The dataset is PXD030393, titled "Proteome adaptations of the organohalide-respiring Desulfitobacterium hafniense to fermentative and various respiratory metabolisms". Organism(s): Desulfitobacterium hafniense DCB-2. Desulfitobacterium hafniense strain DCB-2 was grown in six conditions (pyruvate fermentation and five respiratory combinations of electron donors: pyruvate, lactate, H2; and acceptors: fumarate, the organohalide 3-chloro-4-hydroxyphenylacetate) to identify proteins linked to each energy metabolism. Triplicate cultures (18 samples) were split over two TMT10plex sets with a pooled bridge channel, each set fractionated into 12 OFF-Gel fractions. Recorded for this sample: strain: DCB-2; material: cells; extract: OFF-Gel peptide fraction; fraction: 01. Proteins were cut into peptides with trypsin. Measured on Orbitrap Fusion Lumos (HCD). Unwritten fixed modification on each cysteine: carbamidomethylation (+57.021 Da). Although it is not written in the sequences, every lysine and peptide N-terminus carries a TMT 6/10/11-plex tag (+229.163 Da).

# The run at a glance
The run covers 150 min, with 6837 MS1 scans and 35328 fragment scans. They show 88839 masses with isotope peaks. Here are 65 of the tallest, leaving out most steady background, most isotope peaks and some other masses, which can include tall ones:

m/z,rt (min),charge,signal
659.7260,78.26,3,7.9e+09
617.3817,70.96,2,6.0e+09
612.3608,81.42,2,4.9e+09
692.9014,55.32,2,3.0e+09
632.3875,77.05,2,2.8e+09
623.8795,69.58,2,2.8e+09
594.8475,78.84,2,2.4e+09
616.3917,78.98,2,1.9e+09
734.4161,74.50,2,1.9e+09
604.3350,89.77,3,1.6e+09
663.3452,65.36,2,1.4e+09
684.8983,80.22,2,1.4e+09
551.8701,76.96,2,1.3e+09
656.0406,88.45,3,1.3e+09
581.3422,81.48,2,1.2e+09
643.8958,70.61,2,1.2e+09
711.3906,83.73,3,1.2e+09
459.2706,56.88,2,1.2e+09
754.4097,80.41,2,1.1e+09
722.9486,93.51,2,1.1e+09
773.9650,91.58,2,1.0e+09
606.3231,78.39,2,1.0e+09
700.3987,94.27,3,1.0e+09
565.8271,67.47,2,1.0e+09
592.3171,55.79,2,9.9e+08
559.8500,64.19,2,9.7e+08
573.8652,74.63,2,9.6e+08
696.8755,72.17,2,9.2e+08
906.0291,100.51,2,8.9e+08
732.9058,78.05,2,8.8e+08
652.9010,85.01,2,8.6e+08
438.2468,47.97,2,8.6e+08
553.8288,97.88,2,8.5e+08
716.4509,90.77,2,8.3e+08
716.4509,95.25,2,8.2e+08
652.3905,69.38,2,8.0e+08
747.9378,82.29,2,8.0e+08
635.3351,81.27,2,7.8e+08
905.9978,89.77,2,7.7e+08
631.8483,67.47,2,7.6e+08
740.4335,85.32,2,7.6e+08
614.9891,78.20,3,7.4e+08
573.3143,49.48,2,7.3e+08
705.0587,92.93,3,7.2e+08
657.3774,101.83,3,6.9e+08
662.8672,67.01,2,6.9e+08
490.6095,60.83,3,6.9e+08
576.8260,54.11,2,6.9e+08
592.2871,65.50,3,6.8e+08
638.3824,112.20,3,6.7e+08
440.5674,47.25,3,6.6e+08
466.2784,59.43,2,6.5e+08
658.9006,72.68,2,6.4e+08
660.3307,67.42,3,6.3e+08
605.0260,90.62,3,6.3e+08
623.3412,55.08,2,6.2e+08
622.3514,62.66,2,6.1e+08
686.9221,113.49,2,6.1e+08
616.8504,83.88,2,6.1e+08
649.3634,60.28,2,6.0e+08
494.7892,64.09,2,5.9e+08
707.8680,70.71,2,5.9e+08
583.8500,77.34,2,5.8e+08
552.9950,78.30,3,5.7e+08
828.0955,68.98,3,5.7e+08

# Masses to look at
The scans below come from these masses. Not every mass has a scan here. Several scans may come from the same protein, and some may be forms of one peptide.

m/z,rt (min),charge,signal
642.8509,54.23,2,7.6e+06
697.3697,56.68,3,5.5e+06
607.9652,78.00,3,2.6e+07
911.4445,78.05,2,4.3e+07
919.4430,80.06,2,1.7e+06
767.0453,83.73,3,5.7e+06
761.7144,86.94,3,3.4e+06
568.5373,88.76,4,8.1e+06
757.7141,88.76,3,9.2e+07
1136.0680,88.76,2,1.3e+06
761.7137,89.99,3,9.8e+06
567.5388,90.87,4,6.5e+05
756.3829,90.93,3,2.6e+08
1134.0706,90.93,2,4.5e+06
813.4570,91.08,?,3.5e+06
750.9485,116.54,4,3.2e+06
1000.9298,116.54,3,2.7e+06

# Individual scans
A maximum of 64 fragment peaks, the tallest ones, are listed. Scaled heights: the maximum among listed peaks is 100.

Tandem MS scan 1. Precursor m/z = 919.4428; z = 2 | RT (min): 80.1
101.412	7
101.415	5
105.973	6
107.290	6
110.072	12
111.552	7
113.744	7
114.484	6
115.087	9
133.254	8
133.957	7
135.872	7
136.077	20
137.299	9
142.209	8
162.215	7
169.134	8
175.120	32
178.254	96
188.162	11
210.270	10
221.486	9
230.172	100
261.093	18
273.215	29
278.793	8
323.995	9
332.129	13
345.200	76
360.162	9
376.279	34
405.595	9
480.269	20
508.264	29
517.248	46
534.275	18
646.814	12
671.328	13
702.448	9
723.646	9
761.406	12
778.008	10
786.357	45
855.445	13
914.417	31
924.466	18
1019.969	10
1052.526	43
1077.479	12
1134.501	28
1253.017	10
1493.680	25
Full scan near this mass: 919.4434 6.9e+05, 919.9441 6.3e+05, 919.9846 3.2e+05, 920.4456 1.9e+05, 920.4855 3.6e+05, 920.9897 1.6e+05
Explained peaks:
| m/z | ion |
|---|---|
| 175.120 | y1 +R |
| 534.275 | y4 +PM[Dioxidation]V |
| 761.406 | y7 +GVA |
| 924.466 | y8 +Y |
| 1052.526 | y9 +Q |
| 1493.680 | y12 +YYD |
| 345.200 | b1 +D |
| 508.264 | b2 +Y |
| 671.328 | b3 +Y |
| 786.357 | b4 +D |
| 914.417 | b5 +Q |
| 1077.479 | b6 +Y |
| 1134.501 | b7 +G |
| 517.248 | y4-NH3 |
| 480.269 | a2 |
| 261.093 | internal-PM[Dioxidation] |
| 332.129 | internal-APM[Dioxidation] |
| 360.162 | internal-PM[Dioxidation]V |
| 136.077 | immonium Y |
| 230.172 | cleaved tag |
Candidate: DYYDQYGVAPM[Dioxidation]VR
Reliability: 85%
Alternatives: another sequence or form (confidence 15%)
Protein: Sulfur relay protein, TusE/DsrC/DsvC family (Dhaf_0261, B8G0R0)

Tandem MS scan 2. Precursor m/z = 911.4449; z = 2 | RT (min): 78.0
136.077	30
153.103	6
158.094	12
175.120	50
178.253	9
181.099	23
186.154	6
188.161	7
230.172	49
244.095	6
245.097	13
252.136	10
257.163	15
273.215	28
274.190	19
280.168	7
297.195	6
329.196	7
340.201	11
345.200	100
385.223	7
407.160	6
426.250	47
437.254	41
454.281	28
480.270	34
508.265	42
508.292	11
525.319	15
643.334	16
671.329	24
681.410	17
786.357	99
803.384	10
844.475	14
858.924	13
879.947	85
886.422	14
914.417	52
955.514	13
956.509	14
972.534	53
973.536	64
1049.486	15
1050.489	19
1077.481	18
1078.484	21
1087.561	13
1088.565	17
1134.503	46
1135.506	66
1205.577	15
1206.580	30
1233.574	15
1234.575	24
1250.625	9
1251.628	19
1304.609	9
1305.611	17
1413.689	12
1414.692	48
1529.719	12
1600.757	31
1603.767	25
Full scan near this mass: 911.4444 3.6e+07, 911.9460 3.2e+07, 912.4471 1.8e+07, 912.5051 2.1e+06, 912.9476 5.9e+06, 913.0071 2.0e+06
Compared with scan 1, this peptide measures about 16.00 Da lighter. The peaks in common include scan 1's b1, b2, b3, b4, b5, b6, b7 and y1.
Explained peaks:
| m/z | ion |
|---|---|
| 175.120 | y1 +R |
| 274.190 | y2 +V |
| 345.200 | b1 +D |
| 508.265 | b2 +Y |
| 671.329 | b3 +Y |
| 786.357 | b4 +D |
| 914.417 | b5 +Q |
| 1077.481 | b6 +Y |
| 1134.503 | b7 +G |
| 1233.574 | b8 +V |
| 1304.609 | b9 +A |
| 158.094 | y1-NH3 |
| 257.163 | y2-NH3 |
| 454.281 | y4-CH4SO |
| 525.319 | y5-CH4SO |
| 681.410 | y7-CH4SO |
| 844.475 | y8-CH4SO |
| 972.534 | y9-CH4SO |
| 1087.561 | y10-CH4SO |
| 1250.625 | y11-CH4SO |
| 1413.689 | y12-CH4SO |
| 480.270 | a2 |
| 643.334 | a3 |
| 886.422 | a5 |
| 1049.486 | a6 |
| 1205.577 | a8 |
| 407.160 | internal-YDQ |
| 136.077 | immonium Y |
| 230.172 | cleaved tag |
| 973.536 | y9-CH4SO isotope |
| 1050.489 | a6 isotope |
| 1078.484 | b6 isotope |
| 1088.565 | y10-CH4SO isotope |
Candidate: DYYDQYGVAPM[Oxidation]VR
Reliability: 99%
Protein: Sulfur relay protein, TusE/DsrC/DsvC family (Dhaf_0261, B8G0R0)

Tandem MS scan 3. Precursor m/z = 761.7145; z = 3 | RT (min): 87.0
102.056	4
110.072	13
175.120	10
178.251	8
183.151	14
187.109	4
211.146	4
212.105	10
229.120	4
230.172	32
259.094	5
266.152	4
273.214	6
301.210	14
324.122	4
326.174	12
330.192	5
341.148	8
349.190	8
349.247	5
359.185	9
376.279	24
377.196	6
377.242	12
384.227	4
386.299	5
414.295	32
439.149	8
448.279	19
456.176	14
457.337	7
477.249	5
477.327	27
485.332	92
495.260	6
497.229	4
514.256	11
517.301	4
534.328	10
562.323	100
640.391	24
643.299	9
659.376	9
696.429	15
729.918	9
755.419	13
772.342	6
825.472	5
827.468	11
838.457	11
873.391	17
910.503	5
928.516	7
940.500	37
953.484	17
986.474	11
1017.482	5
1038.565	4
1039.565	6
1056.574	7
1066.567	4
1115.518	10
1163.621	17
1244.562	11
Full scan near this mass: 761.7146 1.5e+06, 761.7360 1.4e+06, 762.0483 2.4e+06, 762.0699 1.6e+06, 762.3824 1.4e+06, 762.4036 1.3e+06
Explained peaks:
| m/z | ion |
|---|---|
| 175.120 | y1 +R |
| 377.196 | y2 +W[Oxidation] |
| 514.256 | y3 +H |
| 643.299 | y4 +E |
| 772.342 | y5 +E |
| 873.391 | y6 +T |
| 986.474 | y7 +L |
| 1115.518 | y8 +E |
| 1244.562 | y9 +E |
| 301.210 | b1 +A |
| 414.295 | b2 +L |
| 485.332 | b3 +A |
| 696.429 | b5 +PN |
| 825.472 | b6 +E |
| 940.500 | b7 +D |
| 1039.565 | b8 +V |
| 359.185 | y2-H2O |
| 497.229 | y3-NH3 |
| 273.214 | a1 |
| 386.299 | a2 |
| 457.337 | a3 |
| 341.148 | internal-PNE |
| 456.176 | internal-PNED |
| 102.056 | immonium E |
| 110.072 | immonium H |
| 230.172 | cleaved tag |
Candidate: ALAPNEDVEELTEEHW[Oxidation]R
Reliability: 75%
Alternatives: another sequence or form (confidence 25%)
Protein: Sulfur relay protein, TusE/DsrC/DsvC family (Dhaf_0261, B8G0R0), if the peptide is right

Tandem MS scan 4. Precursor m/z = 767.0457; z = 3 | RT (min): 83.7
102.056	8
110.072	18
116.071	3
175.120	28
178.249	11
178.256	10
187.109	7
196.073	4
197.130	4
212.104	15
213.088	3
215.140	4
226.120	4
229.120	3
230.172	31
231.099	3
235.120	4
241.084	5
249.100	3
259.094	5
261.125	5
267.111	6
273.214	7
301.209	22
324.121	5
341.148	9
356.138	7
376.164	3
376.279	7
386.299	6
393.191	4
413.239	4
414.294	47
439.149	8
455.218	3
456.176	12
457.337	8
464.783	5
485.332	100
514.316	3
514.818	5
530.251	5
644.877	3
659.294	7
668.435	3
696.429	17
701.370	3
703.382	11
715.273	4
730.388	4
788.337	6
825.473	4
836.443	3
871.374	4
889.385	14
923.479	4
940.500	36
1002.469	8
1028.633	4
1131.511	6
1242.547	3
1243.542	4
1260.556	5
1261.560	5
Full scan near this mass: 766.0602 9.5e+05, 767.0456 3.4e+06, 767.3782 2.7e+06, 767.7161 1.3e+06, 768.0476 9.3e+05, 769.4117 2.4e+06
Explained peaks:
| m/z | ion |
|---|---|
| 175.120 | y1 +R |
| 393.191 | y2 +W[Dioxidation] |
| 530.251 | y3 +H |
| 659.294 | y4 +E |
| 788.337 | y5 +E |
| 889.385 | y6 +T |
| 1002.469 | y7 +L |
| 1131.511 | y8 +E |
| 1260.556 | y9 +E |
| 301.209 | b1 +A |
| 414.294 | b2 +L |
| 485.332 | b3 +A |
| 696.429 | b5 +PN |
| 825.473 | b6 +E |
| 940.500 | b7 +D |
| 376.164 | y2-NH3 |
| 871.374 | y6-H2O |
| 1242.547 | y9-H2O |
| 1243.542 | y9-NH3 |
| 923.479 | b7-NH3 |
| 273.214 | a1 |
| 386.299 | a2 |
| 457.337 | a3 |
| 668.435 | a5 |
| 197.130 | internal-LT-H2O |
| 212.104 | internal-PN |
| 213.088 | internal-TE-H2O |
| 215.140 | internal-LT |
| 229.120 | internal-VE |
| 231.099 | internal-TE |
| 241.084 | internal-EE-H2O |
| 249.100 | internal-EH-H2O |
| 259.094 | internal-EE |
| 267.111 | internal-EH |
| 341.148 | internal-PNE |
| 356.138 | internal-HW[Dioxidation] |
| 456.176 | internal-PNED |
| 102.056 | immonium E |
| 110.072 | immonium H |
| 230.172 | cleaved tag |
| 1261.560 | y9 isotope |
Candidate: ALAPNEDVEELTEEHW[Dioxidation]R
Reliability: 90%
Protein: Sulfur relay protein, TusE/DsrC/DsvC family (Dhaf_0261, B8G0R0)

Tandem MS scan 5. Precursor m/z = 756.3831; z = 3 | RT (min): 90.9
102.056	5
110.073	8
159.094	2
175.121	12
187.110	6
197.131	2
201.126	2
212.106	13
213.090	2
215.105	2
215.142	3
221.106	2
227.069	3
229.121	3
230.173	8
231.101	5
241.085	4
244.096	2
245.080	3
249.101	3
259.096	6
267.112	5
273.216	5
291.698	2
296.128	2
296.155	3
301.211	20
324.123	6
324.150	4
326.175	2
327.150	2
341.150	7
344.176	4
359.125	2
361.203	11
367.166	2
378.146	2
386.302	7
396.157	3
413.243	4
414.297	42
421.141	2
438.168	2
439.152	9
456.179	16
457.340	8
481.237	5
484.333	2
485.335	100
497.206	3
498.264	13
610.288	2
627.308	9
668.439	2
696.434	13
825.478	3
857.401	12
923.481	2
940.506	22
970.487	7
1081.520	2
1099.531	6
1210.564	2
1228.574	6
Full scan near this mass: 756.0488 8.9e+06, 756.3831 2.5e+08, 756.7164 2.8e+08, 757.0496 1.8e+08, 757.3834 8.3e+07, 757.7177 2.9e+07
Compared with scan 4, this peptide measures about 31.99 Da lighter. Recurring here: scan 4's b1, b2, b3, b5, b6, b7 and y1. Moved by the same mass: scan 4's y2 to 361.203, y3 to 498.264, y4 to 627.308, y6 to 857.401, y7 to 970.487.
Explained peaks:
| m/z | ion |
|---|---|
| 175.121 | y1 +R |
| 361.203 | y2 +W |
| 498.264 | y3 +H |
| 627.308 | y4 +E |
| 857.401 | y6 +TE |
| 970.487 | y7 +L |
| 1099.531 | y8 +E |
| 1228.574 | y9 +E |
| 301.211 | b1 +A |
| 414.297 | b2 +L |
| 485.335 | b3 +A |
| 696.434 | b5 +PN |
| 825.478 | b6 +E |
| 940.506 | b7 +D |
| 344.176 | y2-NH3 |
| 481.237 | y3-NH3 |
| 610.288 | y4-NH3 |
| 1081.520 | y8-H2O |
| 1210.564 | y9-H2O |
| 923.481 | b7-NH3 |
| 273.216 | a1 |
| 386.302 | a2 |
| 457.340 | a3 |
| 668.439 | a5 |
| 187.110 | internal-DV-CO |
| 197.131 | internal-LT-H2O |
| 201.126 | internal-VE-CO |
| 212.106 | internal-PN |
| 213.090 | internal-TE-H2O |
| 215.105 | internal-DV |
| 215.142 | internal-LT |
| 227.069 | internal-ED-H2O |
| 229.121 | internal-VE |
| 231.101 | internal-TE |
| 241.085 | internal-EE-H2O |
| 244.096 | internal-NE |
| 245.080 | internal-ED |
| 249.101 | internal-EH-H2O |
| 259.096 | internal-EE |
| 267.112 | internal-EH |
| 296.155 | internal-HW-CO |
| 324.150 | internal-HW |
| 341.150 | internal-PNE |
| 359.125 | internal-NED |
| 378.146 | internal-EEH-H2O |
| 396.157 | internal-EEH |
| 456.179 | internal-PNED |
| 497.206 | internal-TEEH |
| 102.056 | immonium E |
| 110.073 | immonium H |
| 159.094 | immonium W |
| 230.173 | cleaved tag |
Candidate: ALAPNEDVEELTEEHWR
Reliability: 99%
Protein: Sulfur relay protein, TusE/DsrC/DsvC family (Dhaf_0261, B8G0R0)

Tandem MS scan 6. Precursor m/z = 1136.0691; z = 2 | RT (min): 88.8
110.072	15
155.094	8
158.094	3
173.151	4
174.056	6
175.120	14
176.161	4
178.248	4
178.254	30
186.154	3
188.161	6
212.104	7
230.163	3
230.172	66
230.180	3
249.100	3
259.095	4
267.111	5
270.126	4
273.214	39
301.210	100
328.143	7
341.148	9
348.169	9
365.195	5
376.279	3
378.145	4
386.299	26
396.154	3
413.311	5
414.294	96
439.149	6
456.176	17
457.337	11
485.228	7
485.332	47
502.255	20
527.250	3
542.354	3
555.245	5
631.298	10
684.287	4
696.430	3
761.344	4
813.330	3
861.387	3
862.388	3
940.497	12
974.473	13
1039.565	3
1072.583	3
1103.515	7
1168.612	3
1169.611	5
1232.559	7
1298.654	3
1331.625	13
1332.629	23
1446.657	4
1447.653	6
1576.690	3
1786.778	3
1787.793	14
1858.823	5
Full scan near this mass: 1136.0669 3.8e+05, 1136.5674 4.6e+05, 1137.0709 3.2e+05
Against scan 5, this peptide measures about 4.00 Da heavier. Shared peaks include that scan's b1, b2, b3, b5, b7 and y1. Moved by the same mass: scan 5's y2 to 365.195, y3 to 502.255, y4 to 631.298, y6 to 861.387, y7 to 974.473.
Explained peaks:
| m/z | ion |
|---|---|
| 175.120 | y1 +R |
| 365.195 | y2 +W[Trp->Kynurenin] |
| 502.255 | y3 +H |
| 631.298 | y4 +E |
| 861.387 | y6 +TE |
| 974.473 | y7 +L |
| 1103.515 | y8 +E |
| 1232.559 | y9 +E |
| 1331.625 | y10 +V |
| 1446.657 | y11 +D |
| 1786.778 | y14 +PNE |
| 301.210 | b1 +A |
| 414.294 | b2 +L |
| 485.332 | b3 +A |
| 696.430 | b5 +PN |
| 940.497 | b7 +ED |
| 1039.565 | b8 +V |
| 1168.612 | b9 +E |
| 158.094 | y1-NH3 |
| 348.169 | y2-NH3 |
| 485.228 | y3-NH3 |
| 273.214 | a1 |
| 386.299 | a2 |
| 457.337 | a3 |
| 212.104 | internal-PN |
| 249.100 | internal-EH-H2O |
| 259.095 | internal-EE |
| 267.111 | internal-EH |
| 328.143 | internal-HW[Trp->Kynurenin] |
| 341.148 | internal-PNE |
| 378.145 | internal-EEH-H2O |
| 396.154 | internal-EEH |
| 456.176 | internal-PNED |
| 555.245 | internal-PNEDV |
| 684.287 | internal-PNEDVE |
| 110.072 | immonium H |
| 230.172 | cleaved tag |
| 862.388 | y6 isotope |
| 1447.653 | y11 isotope |
Candidate: ALAPNEDVEELTEEHW[Trp->Kynurenin]R
Reliability: 90%
Protein: Sulfur relay protein, TusE/DsrC/DsvC family (Dhaf_0261, B8G0R0)

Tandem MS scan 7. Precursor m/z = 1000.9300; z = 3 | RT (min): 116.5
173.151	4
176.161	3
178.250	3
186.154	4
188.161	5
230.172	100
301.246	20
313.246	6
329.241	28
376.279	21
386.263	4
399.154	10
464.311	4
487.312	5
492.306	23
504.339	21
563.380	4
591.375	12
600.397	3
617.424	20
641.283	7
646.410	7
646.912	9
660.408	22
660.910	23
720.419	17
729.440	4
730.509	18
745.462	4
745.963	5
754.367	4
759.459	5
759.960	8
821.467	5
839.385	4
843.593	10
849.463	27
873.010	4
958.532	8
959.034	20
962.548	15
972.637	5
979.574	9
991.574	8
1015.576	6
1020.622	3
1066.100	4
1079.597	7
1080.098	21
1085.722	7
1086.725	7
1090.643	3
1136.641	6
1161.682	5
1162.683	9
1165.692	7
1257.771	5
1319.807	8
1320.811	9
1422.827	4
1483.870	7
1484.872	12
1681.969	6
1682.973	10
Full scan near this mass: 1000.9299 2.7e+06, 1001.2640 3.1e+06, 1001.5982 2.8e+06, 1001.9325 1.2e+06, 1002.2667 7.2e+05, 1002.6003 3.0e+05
Explained peaks:
| m/z | ion |
|---|---|
| 376.279 | y1 +K |
| 504.339 | y2 +Q |
| 617.424 | y3 +L |
| 730.509 | y4 +L |
| 843.593 | y5 +I |
| 972.637 | y6 +E |
| 1085.722 | y7 +L |
| 1257.771 | y9 +GD |
| 1483.870 | y11 +PE |
| 1681.969 | y13 +PT |
| 329.241 | b1 +V |
| 492.306 | b2 +Y |
| 591.375 | b3 +V |
| 720.419 | b4 +E |
| 849.463 | b5 +E |
| 962.548 | b6 +L |
| 1319.807 | b7 +K |
| 660.408 | b7^2+ |
| 759.459 | b9^2+ +PT |
| 958.532 | b13^2+ |
| 1079.597 | b15^2+ +LE |
| 487.312 | y2-NH3 |
| 600.397 | y3-NH3 |
| 301.246 | a1 |
| 464.311 | a2 |
| 563.380 | a3 |
| 821.467 | a5 |
| 399.154 | internal-PEGD |
| 641.283 | internal-PEGDLE |
| 729.440 | internal-EELK |
| 230.172 | cleaved tag |
| 660.910 | b7^2+ isotope |
| 759.960 | b9^2+ isotope |
| 1086.725 | y7 isotope |
| 1320.811 | b7 isotope |
| 1484.872 | y11 isotope |
| 1682.973 | y13 isotope |
Candidate: VYVEELKPTPEGDLEILLQK
Reliability: 99%
Protein: Beta-lactoglobulin (LGB, P02754, Bos taurus), a common contaminant

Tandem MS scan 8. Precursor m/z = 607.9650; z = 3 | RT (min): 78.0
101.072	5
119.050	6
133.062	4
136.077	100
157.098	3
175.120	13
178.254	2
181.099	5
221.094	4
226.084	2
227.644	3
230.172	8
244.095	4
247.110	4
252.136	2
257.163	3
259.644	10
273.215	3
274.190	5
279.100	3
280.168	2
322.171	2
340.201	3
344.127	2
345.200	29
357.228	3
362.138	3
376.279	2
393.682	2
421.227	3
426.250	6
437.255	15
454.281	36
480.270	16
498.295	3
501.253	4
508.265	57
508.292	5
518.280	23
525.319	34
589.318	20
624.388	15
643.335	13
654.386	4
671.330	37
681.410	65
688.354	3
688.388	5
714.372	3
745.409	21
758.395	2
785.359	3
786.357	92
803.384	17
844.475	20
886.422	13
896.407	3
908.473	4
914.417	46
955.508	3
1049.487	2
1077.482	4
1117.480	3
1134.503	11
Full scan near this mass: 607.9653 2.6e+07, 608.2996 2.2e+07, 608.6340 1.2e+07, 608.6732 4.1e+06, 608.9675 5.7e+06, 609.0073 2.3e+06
Same neutral mass as scan 2, at another charge and at about the same time. Shared peaks include scan 2's b2, b3, b4, b5, b6, b7, y1 and y2.
Explained peaks:
| m/z | ion |
|---|---|
| 175.120 | y1 +R |
| 274.190 | y2 +V |
| 421.227 | y3 +M[Oxidation] |
| 518.280 | y4 +P |
| 259.644 | y4^2+ |
| 589.318 | y5 +A |
| 688.388 | y6 +V |
| 745.409 | y7 +G |
| 908.473 | y8 +Y |
| 345.200 | b1 +D |
| 508.265 | b2 +Y |
| 671.330 | b3 +Y |
| 786.357 | b4 +D |
| 914.417 | b5 +Q |
| 1077.482 | b6 +Y |
| 1134.503 | b7 +G |
| 257.163 | y2-NH3 |
| 357.228 | y3-CH4SO |
| 454.281 | y4-CH4SO |
| 501.253 | y4-NH3 |
| 227.644 | y4-CH4SO^2+ |
| 525.319 | y5-CH4SO |
| 624.388 | y6-CH4SO |
| 681.410 | y7-CH4SO |
| 844.475 | y8-CH4SO |
| 896.407 | b5-H2O |
| 1117.480 | b7-NH3 |
| 480.270 | a2 |
| 643.335 | a3 |
| 886.422 | a5 |
| 1049.487 | a6 |
| 157.098 | internal-GV |
| 221.094 | internal-YG |
| 244.095 | internal-DQ |
| 279.100 | internal-YD |
| 101.072 | immonium Q |
| 136.077 | immonium Y |
| 230.172 | cleaved tag |
Candidate: DYYDQYGVAPM[Oxidation]VR
Reliability: 99%
Protein: Sulfur relay protein, TusE/DsrC/DsvC family (Dhaf_0261, B8G0R0)

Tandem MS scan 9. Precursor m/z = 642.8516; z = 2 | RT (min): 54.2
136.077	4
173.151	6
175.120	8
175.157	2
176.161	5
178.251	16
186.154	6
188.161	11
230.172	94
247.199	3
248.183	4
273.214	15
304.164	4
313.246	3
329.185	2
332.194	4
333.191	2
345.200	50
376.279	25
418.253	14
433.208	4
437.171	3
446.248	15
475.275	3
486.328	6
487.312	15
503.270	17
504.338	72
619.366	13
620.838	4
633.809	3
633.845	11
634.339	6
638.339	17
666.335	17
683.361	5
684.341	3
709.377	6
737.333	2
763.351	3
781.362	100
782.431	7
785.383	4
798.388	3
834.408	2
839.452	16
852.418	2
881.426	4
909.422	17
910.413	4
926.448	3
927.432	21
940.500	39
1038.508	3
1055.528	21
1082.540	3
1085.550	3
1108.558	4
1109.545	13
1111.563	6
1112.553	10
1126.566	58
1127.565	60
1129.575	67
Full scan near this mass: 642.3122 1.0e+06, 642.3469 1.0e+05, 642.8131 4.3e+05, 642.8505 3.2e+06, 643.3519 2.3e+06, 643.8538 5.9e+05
Explained peaks:
| m/z | ion |
|---|---|
| 376.279 | y1 +K |
| 504.338 | y2 +Q |
| 619.366 | y3 +D |
| 782.431 | y4 +Y |
| 839.452 | y5 +G |
| 940.500 | y6 +T |
| 345.200 | b1 +D |
| 446.248 | b2 +T |
| 503.270 | b3 +G |
| 666.335 | b4 +Y |
| 781.362 | b5 +D |
| 909.422 | b6 +Q |
| 486.328 | y2-H2O |
| 487.312 | y2-NH3 |
| 763.351 | b5-H2O |
| 418.253 | a2 |
| 475.275 | a3 |
| 638.339 | a4 |
| 881.426 | a6 |
| 633.845 | parent-H2O^2+ |
| 634.339 | parent-NH3^2+ |
| 437.171 | internal-TGYD |
| 136.077 | immonium Y |
| 230.172 | cleaved tag |
Candidate: DTGYDQK
Reliability: 99%
Protein: Sulfur relay protein, TusE/DsrC/DsvC family (Dhaf_0261, B8G0R0)

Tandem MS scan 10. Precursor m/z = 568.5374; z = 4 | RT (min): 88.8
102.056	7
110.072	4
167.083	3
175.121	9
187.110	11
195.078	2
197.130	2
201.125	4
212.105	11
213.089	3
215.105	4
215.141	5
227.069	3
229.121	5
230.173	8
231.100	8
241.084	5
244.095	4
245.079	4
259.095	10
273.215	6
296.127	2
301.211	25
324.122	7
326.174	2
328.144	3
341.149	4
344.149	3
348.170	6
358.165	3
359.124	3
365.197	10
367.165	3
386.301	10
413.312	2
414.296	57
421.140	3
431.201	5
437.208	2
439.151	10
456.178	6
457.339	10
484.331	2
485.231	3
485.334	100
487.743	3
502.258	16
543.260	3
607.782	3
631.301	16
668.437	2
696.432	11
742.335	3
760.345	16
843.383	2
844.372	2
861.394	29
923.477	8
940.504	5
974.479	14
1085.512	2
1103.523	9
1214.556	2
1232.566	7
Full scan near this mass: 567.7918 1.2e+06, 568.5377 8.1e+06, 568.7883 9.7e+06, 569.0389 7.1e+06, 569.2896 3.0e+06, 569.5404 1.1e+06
Same neutral mass as scan 6, at another charge and at about the same time. Shared peaks include that scan's y1, y2, y3, y4, y6, y7, y8 and y9.
Explained peaks:
| m/z | ion |
|---|---|
| 175.121 | y1 +R |
| 365.197 | y2 +W[Trp->Kynurenin] |
| 502.258 | y3 +H |
| 631.301 | y4 +E |
| 760.345 | y5 +E |
| 861.394 | y6 +T |
| 431.201 | y6^2+ |
| 974.479 | y7 +L |
| 487.743 | y7^2+ |
| 1103.523 | y8 +E |
| 1232.566 | y9 +E |
| 301.211 | b1 +A |
| 414.296 | b2 +L |
| 485.334 | b3 +A |
| 696.432 | b5 +PN |
| 940.504 | b7 +ED |
| 348.170 | y2-NH3 |
| 485.231 | y3-NH3 |
| 742.335 | y5-H2O |
| 843.383 | y6-H2O |
| 844.372 | y6-NH3 |
| 1085.512 | y8-H2O |
| 543.260 | y8-H2O^2+ |
| 1214.556 | y9-H2O |
| 607.782 | y9-H2O^2+ |
| 923.477 | b7-NH3 |
| 273.215 | a1 |
| 386.301 | a2 |
| 457.339 | a3 |
| 668.437 | a5 |
| 187.110 | internal-DV-CO |
| 197.130 | internal-LT-H2O |
| 201.125 | internal-VE-CO |
| 212.105 | internal-PN |
| 213.089 | internal-TE-H2O |
| 215.105 | internal-DV |
| 215.141 | internal-LT |
| 227.069 | internal-ED-H2O |
| 229.121 | internal-VE |
| 231.100 | internal-TE |
| 241.084 | internal-EE-H2O |
| 244.095 | internal-NE |
| 245.079 | internal-ED |
| 259.095 | internal-EE |
| 328.144 | internal-HW[Trp->Kynurenin] |
| 341.149 | internal-PNE |
| 344.149 | internal-EDV |
| 358.165 | internal-VEE |
| 359.124 | internal-NED |
| 456.178 | internal-PNED |
| 102.056 | immonium E |
| 110.072 | immonium H |
| 230.173 | cleaved tag |
Candidate: ALAPNEDVEELTEEHW[Trp->Kynurenin]R
Reliability: 90%
Protein: Sulfur relay protein, TusE/DsrC/DsvC family (Dhaf_0261, B8G0R0)

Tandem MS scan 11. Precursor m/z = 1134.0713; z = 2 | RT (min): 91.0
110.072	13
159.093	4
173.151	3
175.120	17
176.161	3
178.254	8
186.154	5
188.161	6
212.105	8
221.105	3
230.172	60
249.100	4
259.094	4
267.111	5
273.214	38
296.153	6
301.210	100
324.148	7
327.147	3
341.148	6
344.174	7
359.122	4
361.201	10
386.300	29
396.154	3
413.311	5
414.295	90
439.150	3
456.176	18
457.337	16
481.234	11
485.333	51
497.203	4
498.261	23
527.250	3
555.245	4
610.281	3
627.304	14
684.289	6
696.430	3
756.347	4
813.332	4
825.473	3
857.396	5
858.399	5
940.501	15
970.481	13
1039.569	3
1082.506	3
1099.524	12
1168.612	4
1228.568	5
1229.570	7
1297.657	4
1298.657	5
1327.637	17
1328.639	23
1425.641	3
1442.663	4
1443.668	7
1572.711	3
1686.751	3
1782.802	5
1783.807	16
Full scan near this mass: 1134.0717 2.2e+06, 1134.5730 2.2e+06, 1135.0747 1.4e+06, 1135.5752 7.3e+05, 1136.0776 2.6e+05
Same neutral mass as scan 5, in a different charge state and at about the same time. The peaks in common include that scan's y1, y2, y3, y4, y6, y7, y8 and y9.
Explained peaks:
| m/z | ion |
|---|---|
| 175.120 | y1 +R |
| 361.201 | y2 +W |
| 498.261 | y3 +H |
| 627.304 | y4 +E |
| 756.347 | y5 +E |
| 857.396 | y6 +T |
| 970.481 | y7 +L |
| 1099.524 | y8 +E |
| 1228.568 | y9 +E |
| 1327.637 | y10 +V |
| 1442.663 | y11 +D |
| 1782.802 | y14 +PNE |
| 301.210 | b1 +A |
| 414.295 | b2 +L |
| 485.333 | b3 +A |
| 696.430 | b5 +PN |
| 825.473 | b6 +E |
| 940.501 | b7 +D |
| 1039.569 | b8 +V |
| 1168.612 | b9 +E |
| 1297.657 | b10 +E |
| 344.174 | y2-NH3 |
| 481.234 | y3-NH3 |
| 610.281 | y4-NH3 |
| 1082.506 | y8-NH3 |
| 1425.641 | y11-NH3 |
| 273.214 | a1 |
| 386.300 | a2 |
| 457.337 | a3 |
| 212.105 | internal-PN |
| 249.100 | internal-EH-H2O |
| 259.094 | internal-EE |
| 267.111 | internal-EH |
| 296.153 | internal-HW-CO |
| 324.148 | internal-HW |
| 341.148 | internal-PNE |
| 359.122 | internal-NED |
| 396.154 | internal-EEH |
| 456.176 | internal-PNED |
| 497.203 | internal-TEEH |
| 555.245 | internal-PNEDV |
| 684.289 | internal-PNEDVE |
| 110.072 | immonium H |
| 159.093 | immonium W |
| 230.172 | cleaved tag |
| 858.399 | y6 isotope |
| 1229.570 | y9 isotope |
| 1298.657 | b10 isotope |
| 1328.639 | y10 isotope |
Candidate: ALAPNEDVEELTEEHWR
Reliability: 99%
Protein: Sulfur relay protein, TusE/DsrC/DsvC family (Dhaf_0261, B8G0R0)

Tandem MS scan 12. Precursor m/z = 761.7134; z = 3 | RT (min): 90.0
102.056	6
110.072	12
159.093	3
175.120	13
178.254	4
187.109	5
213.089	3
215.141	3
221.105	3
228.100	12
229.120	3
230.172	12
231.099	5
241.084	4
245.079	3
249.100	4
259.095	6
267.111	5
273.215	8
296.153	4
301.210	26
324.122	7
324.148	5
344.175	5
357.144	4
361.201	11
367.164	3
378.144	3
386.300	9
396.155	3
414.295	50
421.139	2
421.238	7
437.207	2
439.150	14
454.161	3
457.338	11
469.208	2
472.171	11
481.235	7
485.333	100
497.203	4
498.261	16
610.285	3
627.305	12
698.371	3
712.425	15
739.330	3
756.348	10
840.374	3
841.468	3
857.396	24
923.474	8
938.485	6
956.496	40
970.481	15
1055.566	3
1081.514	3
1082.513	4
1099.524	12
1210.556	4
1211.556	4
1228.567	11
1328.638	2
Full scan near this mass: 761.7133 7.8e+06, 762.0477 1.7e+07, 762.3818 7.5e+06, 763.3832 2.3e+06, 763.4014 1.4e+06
Compared with scan 11, the neutral mass is about 15.99 Da heavier. Recurring here: scan 11's y2, y3, y4, y5, y6, y7, y8 and y9. Shifted by that mass: that scan's b5 to 712.425, b6 to 841.468, b7 to 956.496, b8 to 1055.566.
Explained peaks:
| m/z | ion |
|---|---|
| 175.120 | y1 +R |
| 361.201 | y2 +W |
| 498.261 | y3 +H |
| 627.305 | y4 +E |
| 756.348 | y5 +E |
| 857.396 | y6 +T |
| 970.481 | y7 +L |
| 1099.524 | y8 +E |
| 1228.567 | y9 +E |
| 301.210 | b1 +A |
| 414.295 | b2 +L |
| 485.333 | b3 +A |
| 712.425 | b5 +P[Oxidation]N |
| 841.468 | b6 +E |
| 956.496 | b7 +D |
| 1055.566 | b8 +V |
| 344.175 | y2-NH3 |
| 481.235 | y3-NH3 |
| 840.374 | y6-NH3 |
| 1081.514 | y8-H2O |
| 1210.556 | y9-H2O |
| 938.485 | b7-H2O |
| 273.215 | a1 |
| 386.300 | a2 |
| 457.338 | a3 |
| 213.089 | internal-TE-H2O |
| 215.141 | internal-LT |
| 228.100 | internal-P[Oxidation]N |
| 229.120 | internal-VE |
| 231.099 | internal-TE |
| 241.084 | internal-EE-H2O |
| 245.079 | internal-ED |
| 249.100 | internal-EH-H2O |
| 259.095 | internal-EE |
| 267.111 | internal-EH |
| 296.153 | internal-HW-CO |
| 324.148 | internal-HW |
| 357.144 | internal-P[Oxidation]NE |
| 378.144 | internal-EEH-H2O |
| 396.155 | internal-EEH |
| 472.171 | internal-P[Oxidation]NED |
| 497.203 | internal-TEEH |
| 102.056 | immonium E |
| 110.072 | immonium H |
| 159.093 | immonium W |
| 230.172 | cleaved tag |
| 1082.513 | y8-H2O isotope |
| 1211.556 | y9-H2O isotope |
Candidate: ALAP[Oxidation]NEDVEELTEEHWR
Reliability: 75%
Alternatives: another sequence or form (confidence 25%)
Protein: Sulfur relay protein, TusE/DsrC/DsvC family (Dhaf_0261, B8G0R0), if the peptide is right

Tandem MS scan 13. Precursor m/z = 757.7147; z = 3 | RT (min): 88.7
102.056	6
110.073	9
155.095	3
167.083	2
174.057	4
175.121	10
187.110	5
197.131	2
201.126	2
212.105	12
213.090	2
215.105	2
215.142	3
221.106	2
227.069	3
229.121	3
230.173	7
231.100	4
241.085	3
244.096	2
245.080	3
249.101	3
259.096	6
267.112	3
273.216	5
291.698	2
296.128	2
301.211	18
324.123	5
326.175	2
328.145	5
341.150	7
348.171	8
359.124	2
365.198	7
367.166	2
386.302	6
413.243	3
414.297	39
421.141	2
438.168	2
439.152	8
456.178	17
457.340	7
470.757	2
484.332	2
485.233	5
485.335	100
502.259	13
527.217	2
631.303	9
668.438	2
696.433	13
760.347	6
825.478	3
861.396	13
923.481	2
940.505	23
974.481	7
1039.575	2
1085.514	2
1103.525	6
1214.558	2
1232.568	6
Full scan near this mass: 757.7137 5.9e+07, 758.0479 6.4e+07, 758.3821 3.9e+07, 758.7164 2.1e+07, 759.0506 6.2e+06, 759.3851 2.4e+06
Same neutral mass as scan 6, at another charge and at about the same time. Shared peaks include that scan's y1, y2, y3, y4, y6, y7, y8 and y9.
Explained peaks:
| m/z | ion |
|---|---|
| 175.121 | y1 +R |
| 365.198 | y2 +W[Trp->Kynurenin] |
| 502.259 | y3 +H |
| 631.303 | y4 +E |
| 760.347 | y5 +E |
| 861.396 | y6 +T |
| 974.481 | y7 +L |
| 1103.525 | y8 +E |
| 1232.568 | y9 +E |
| 301.211 | b1 +A |
| 414.297 | b2 +L |
| 485.335 | b3 +A |
| 696.433 | b5 +PN |
| 825.478 | b6 +E |
| 940.505 | b7 +D |
| 1039.575 | b8 +V |
| 348.171 | y2-NH3 |
| 485.233 | y3-NH3 |
| 1085.514 | y8-H2O |
| 1214.558 | y9-H2O |
| 923.481 | b7-NH3 |
| 273.216 | a1 |
| 386.302 | a2 |
| 457.340 | a3 |
| 668.438 | a5 |
| 187.110 | internal-DV-CO |
| 197.131 | internal-LT-H2O |
| 201.126 | internal-VE-CO |
| 212.105 | internal-PN |
| 213.090 | internal-TE-H2O |
| 215.105 | internal-DV |
| 215.142 | internal-LT |
| 227.069 | internal-ED-H2O |
| 229.121 | internal-VE |
| 231.100 | internal-TE |
| 241.085 | internal-EE-H2O |
| 244.096 | internal-NE |
| 245.080 | internal-ED |
| 249.101 | internal-EH-H2O |
| 259.096 | internal-EE |
| 267.112 | internal-EH |
| 328.145 | internal-HW[Trp->Kynurenin] |
| 341.150 | internal-PNE |
| 359.124 | internal-NED |
| 456.178 | internal-PNED |
| 102.056 | immonium E |
| 110.073 | immonium H |
| 230.173 | cleaved tag |
Candidate: ALAPNEDVEELTEEHW[Trp->Kynurenin]R
Reliability: 90%
Protein: Sulfur relay protein, TusE/DsrC/DsvC family (Dhaf_0261, B8G0R0)

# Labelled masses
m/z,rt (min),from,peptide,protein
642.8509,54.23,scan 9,DTGYDQK,"Sulfur relay protein, TusE/DsrC/DsvC family (B8G0R0)"
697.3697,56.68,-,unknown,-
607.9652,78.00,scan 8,DYYDQYGVAPM[Oxidation]VR,"Sulfur relay protein, TusE/DsrC/DsvC family (B8G0R0)"
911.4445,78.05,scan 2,DYYDQYGVAPM[Oxidation]VR,"Sulfur relay protein, TusE/DsrC/DsvC family (B8G0R0)"
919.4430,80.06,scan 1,DYYDQYGVAPM[Dioxidation]VR,"Sulfur relay protein, TusE/DsrC/DsvC family (B8G0R0)"
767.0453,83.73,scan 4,ALAPNEDVEELTEEHW[Dioxidation]R,"Sulfur relay protein, TusE/DsrC/DsvC family (B8G0R0)"
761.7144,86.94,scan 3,ALAPNEDVEELTEEHW[Oxidation]R (uncertain),"Sulfur relay protein, TusE/DsrC/DsvC family (B8G0R0), if the peptide is right"
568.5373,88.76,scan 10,ALAPNEDVEELTEEHW[Trp->Kynurenin]R,"Sulfur relay protein, TusE/DsrC/DsvC family (B8G0R0)"
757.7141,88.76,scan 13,ALAPNEDVEELTEEHW[Trp->Kynurenin]R,"Sulfur relay protein, TusE/DsrC/DsvC family (B8G0R0)"
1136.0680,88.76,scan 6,ALAPNEDVEELTEEHW[Trp->Kynurenin]R,"Sulfur relay protein, TusE/DsrC/DsvC family (B8G0R0)"
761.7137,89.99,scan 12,ALAP[Oxidation]NEDVEELTEEHWR (uncertain),"Sulfur relay protein, TusE/DsrC/DsvC family (B8G0R0), if the peptide is right"
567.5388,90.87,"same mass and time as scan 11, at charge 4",ALAPNEDVEELTEEHWR,"Sulfur relay protein, TusE/DsrC/DsvC family (B8G0R0)"
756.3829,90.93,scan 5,ALAPNEDVEELTEEHWR,"Sulfur relay protein, TusE/DsrC/DsvC family (B8G0R0)"
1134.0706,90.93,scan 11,ALAPNEDVEELTEEHWR,"Sulfur relay protein, TusE/DsrC/DsvC family (B8G0R0)"
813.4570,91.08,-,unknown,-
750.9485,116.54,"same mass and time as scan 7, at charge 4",VYVEELKPTPEGDLEILLQK,"LGB of Bos taurus, a contaminant"
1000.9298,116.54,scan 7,VYVEELKPTPEGDLEILLQK,"LGB of Bos taurus, a contaminant"

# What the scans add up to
- Scans 1, 2, 4, 5, 6, 8, 9, 10, 11 and 13: 3 peptides of Sulfur relay protein, TusE/DsrC/DsvC family (Dhaf_0261, B8G0R0). These scans cover residues 32-48, 55-67 and 72-78 of its 105 residues. Scans 3 and 12 may belong here too.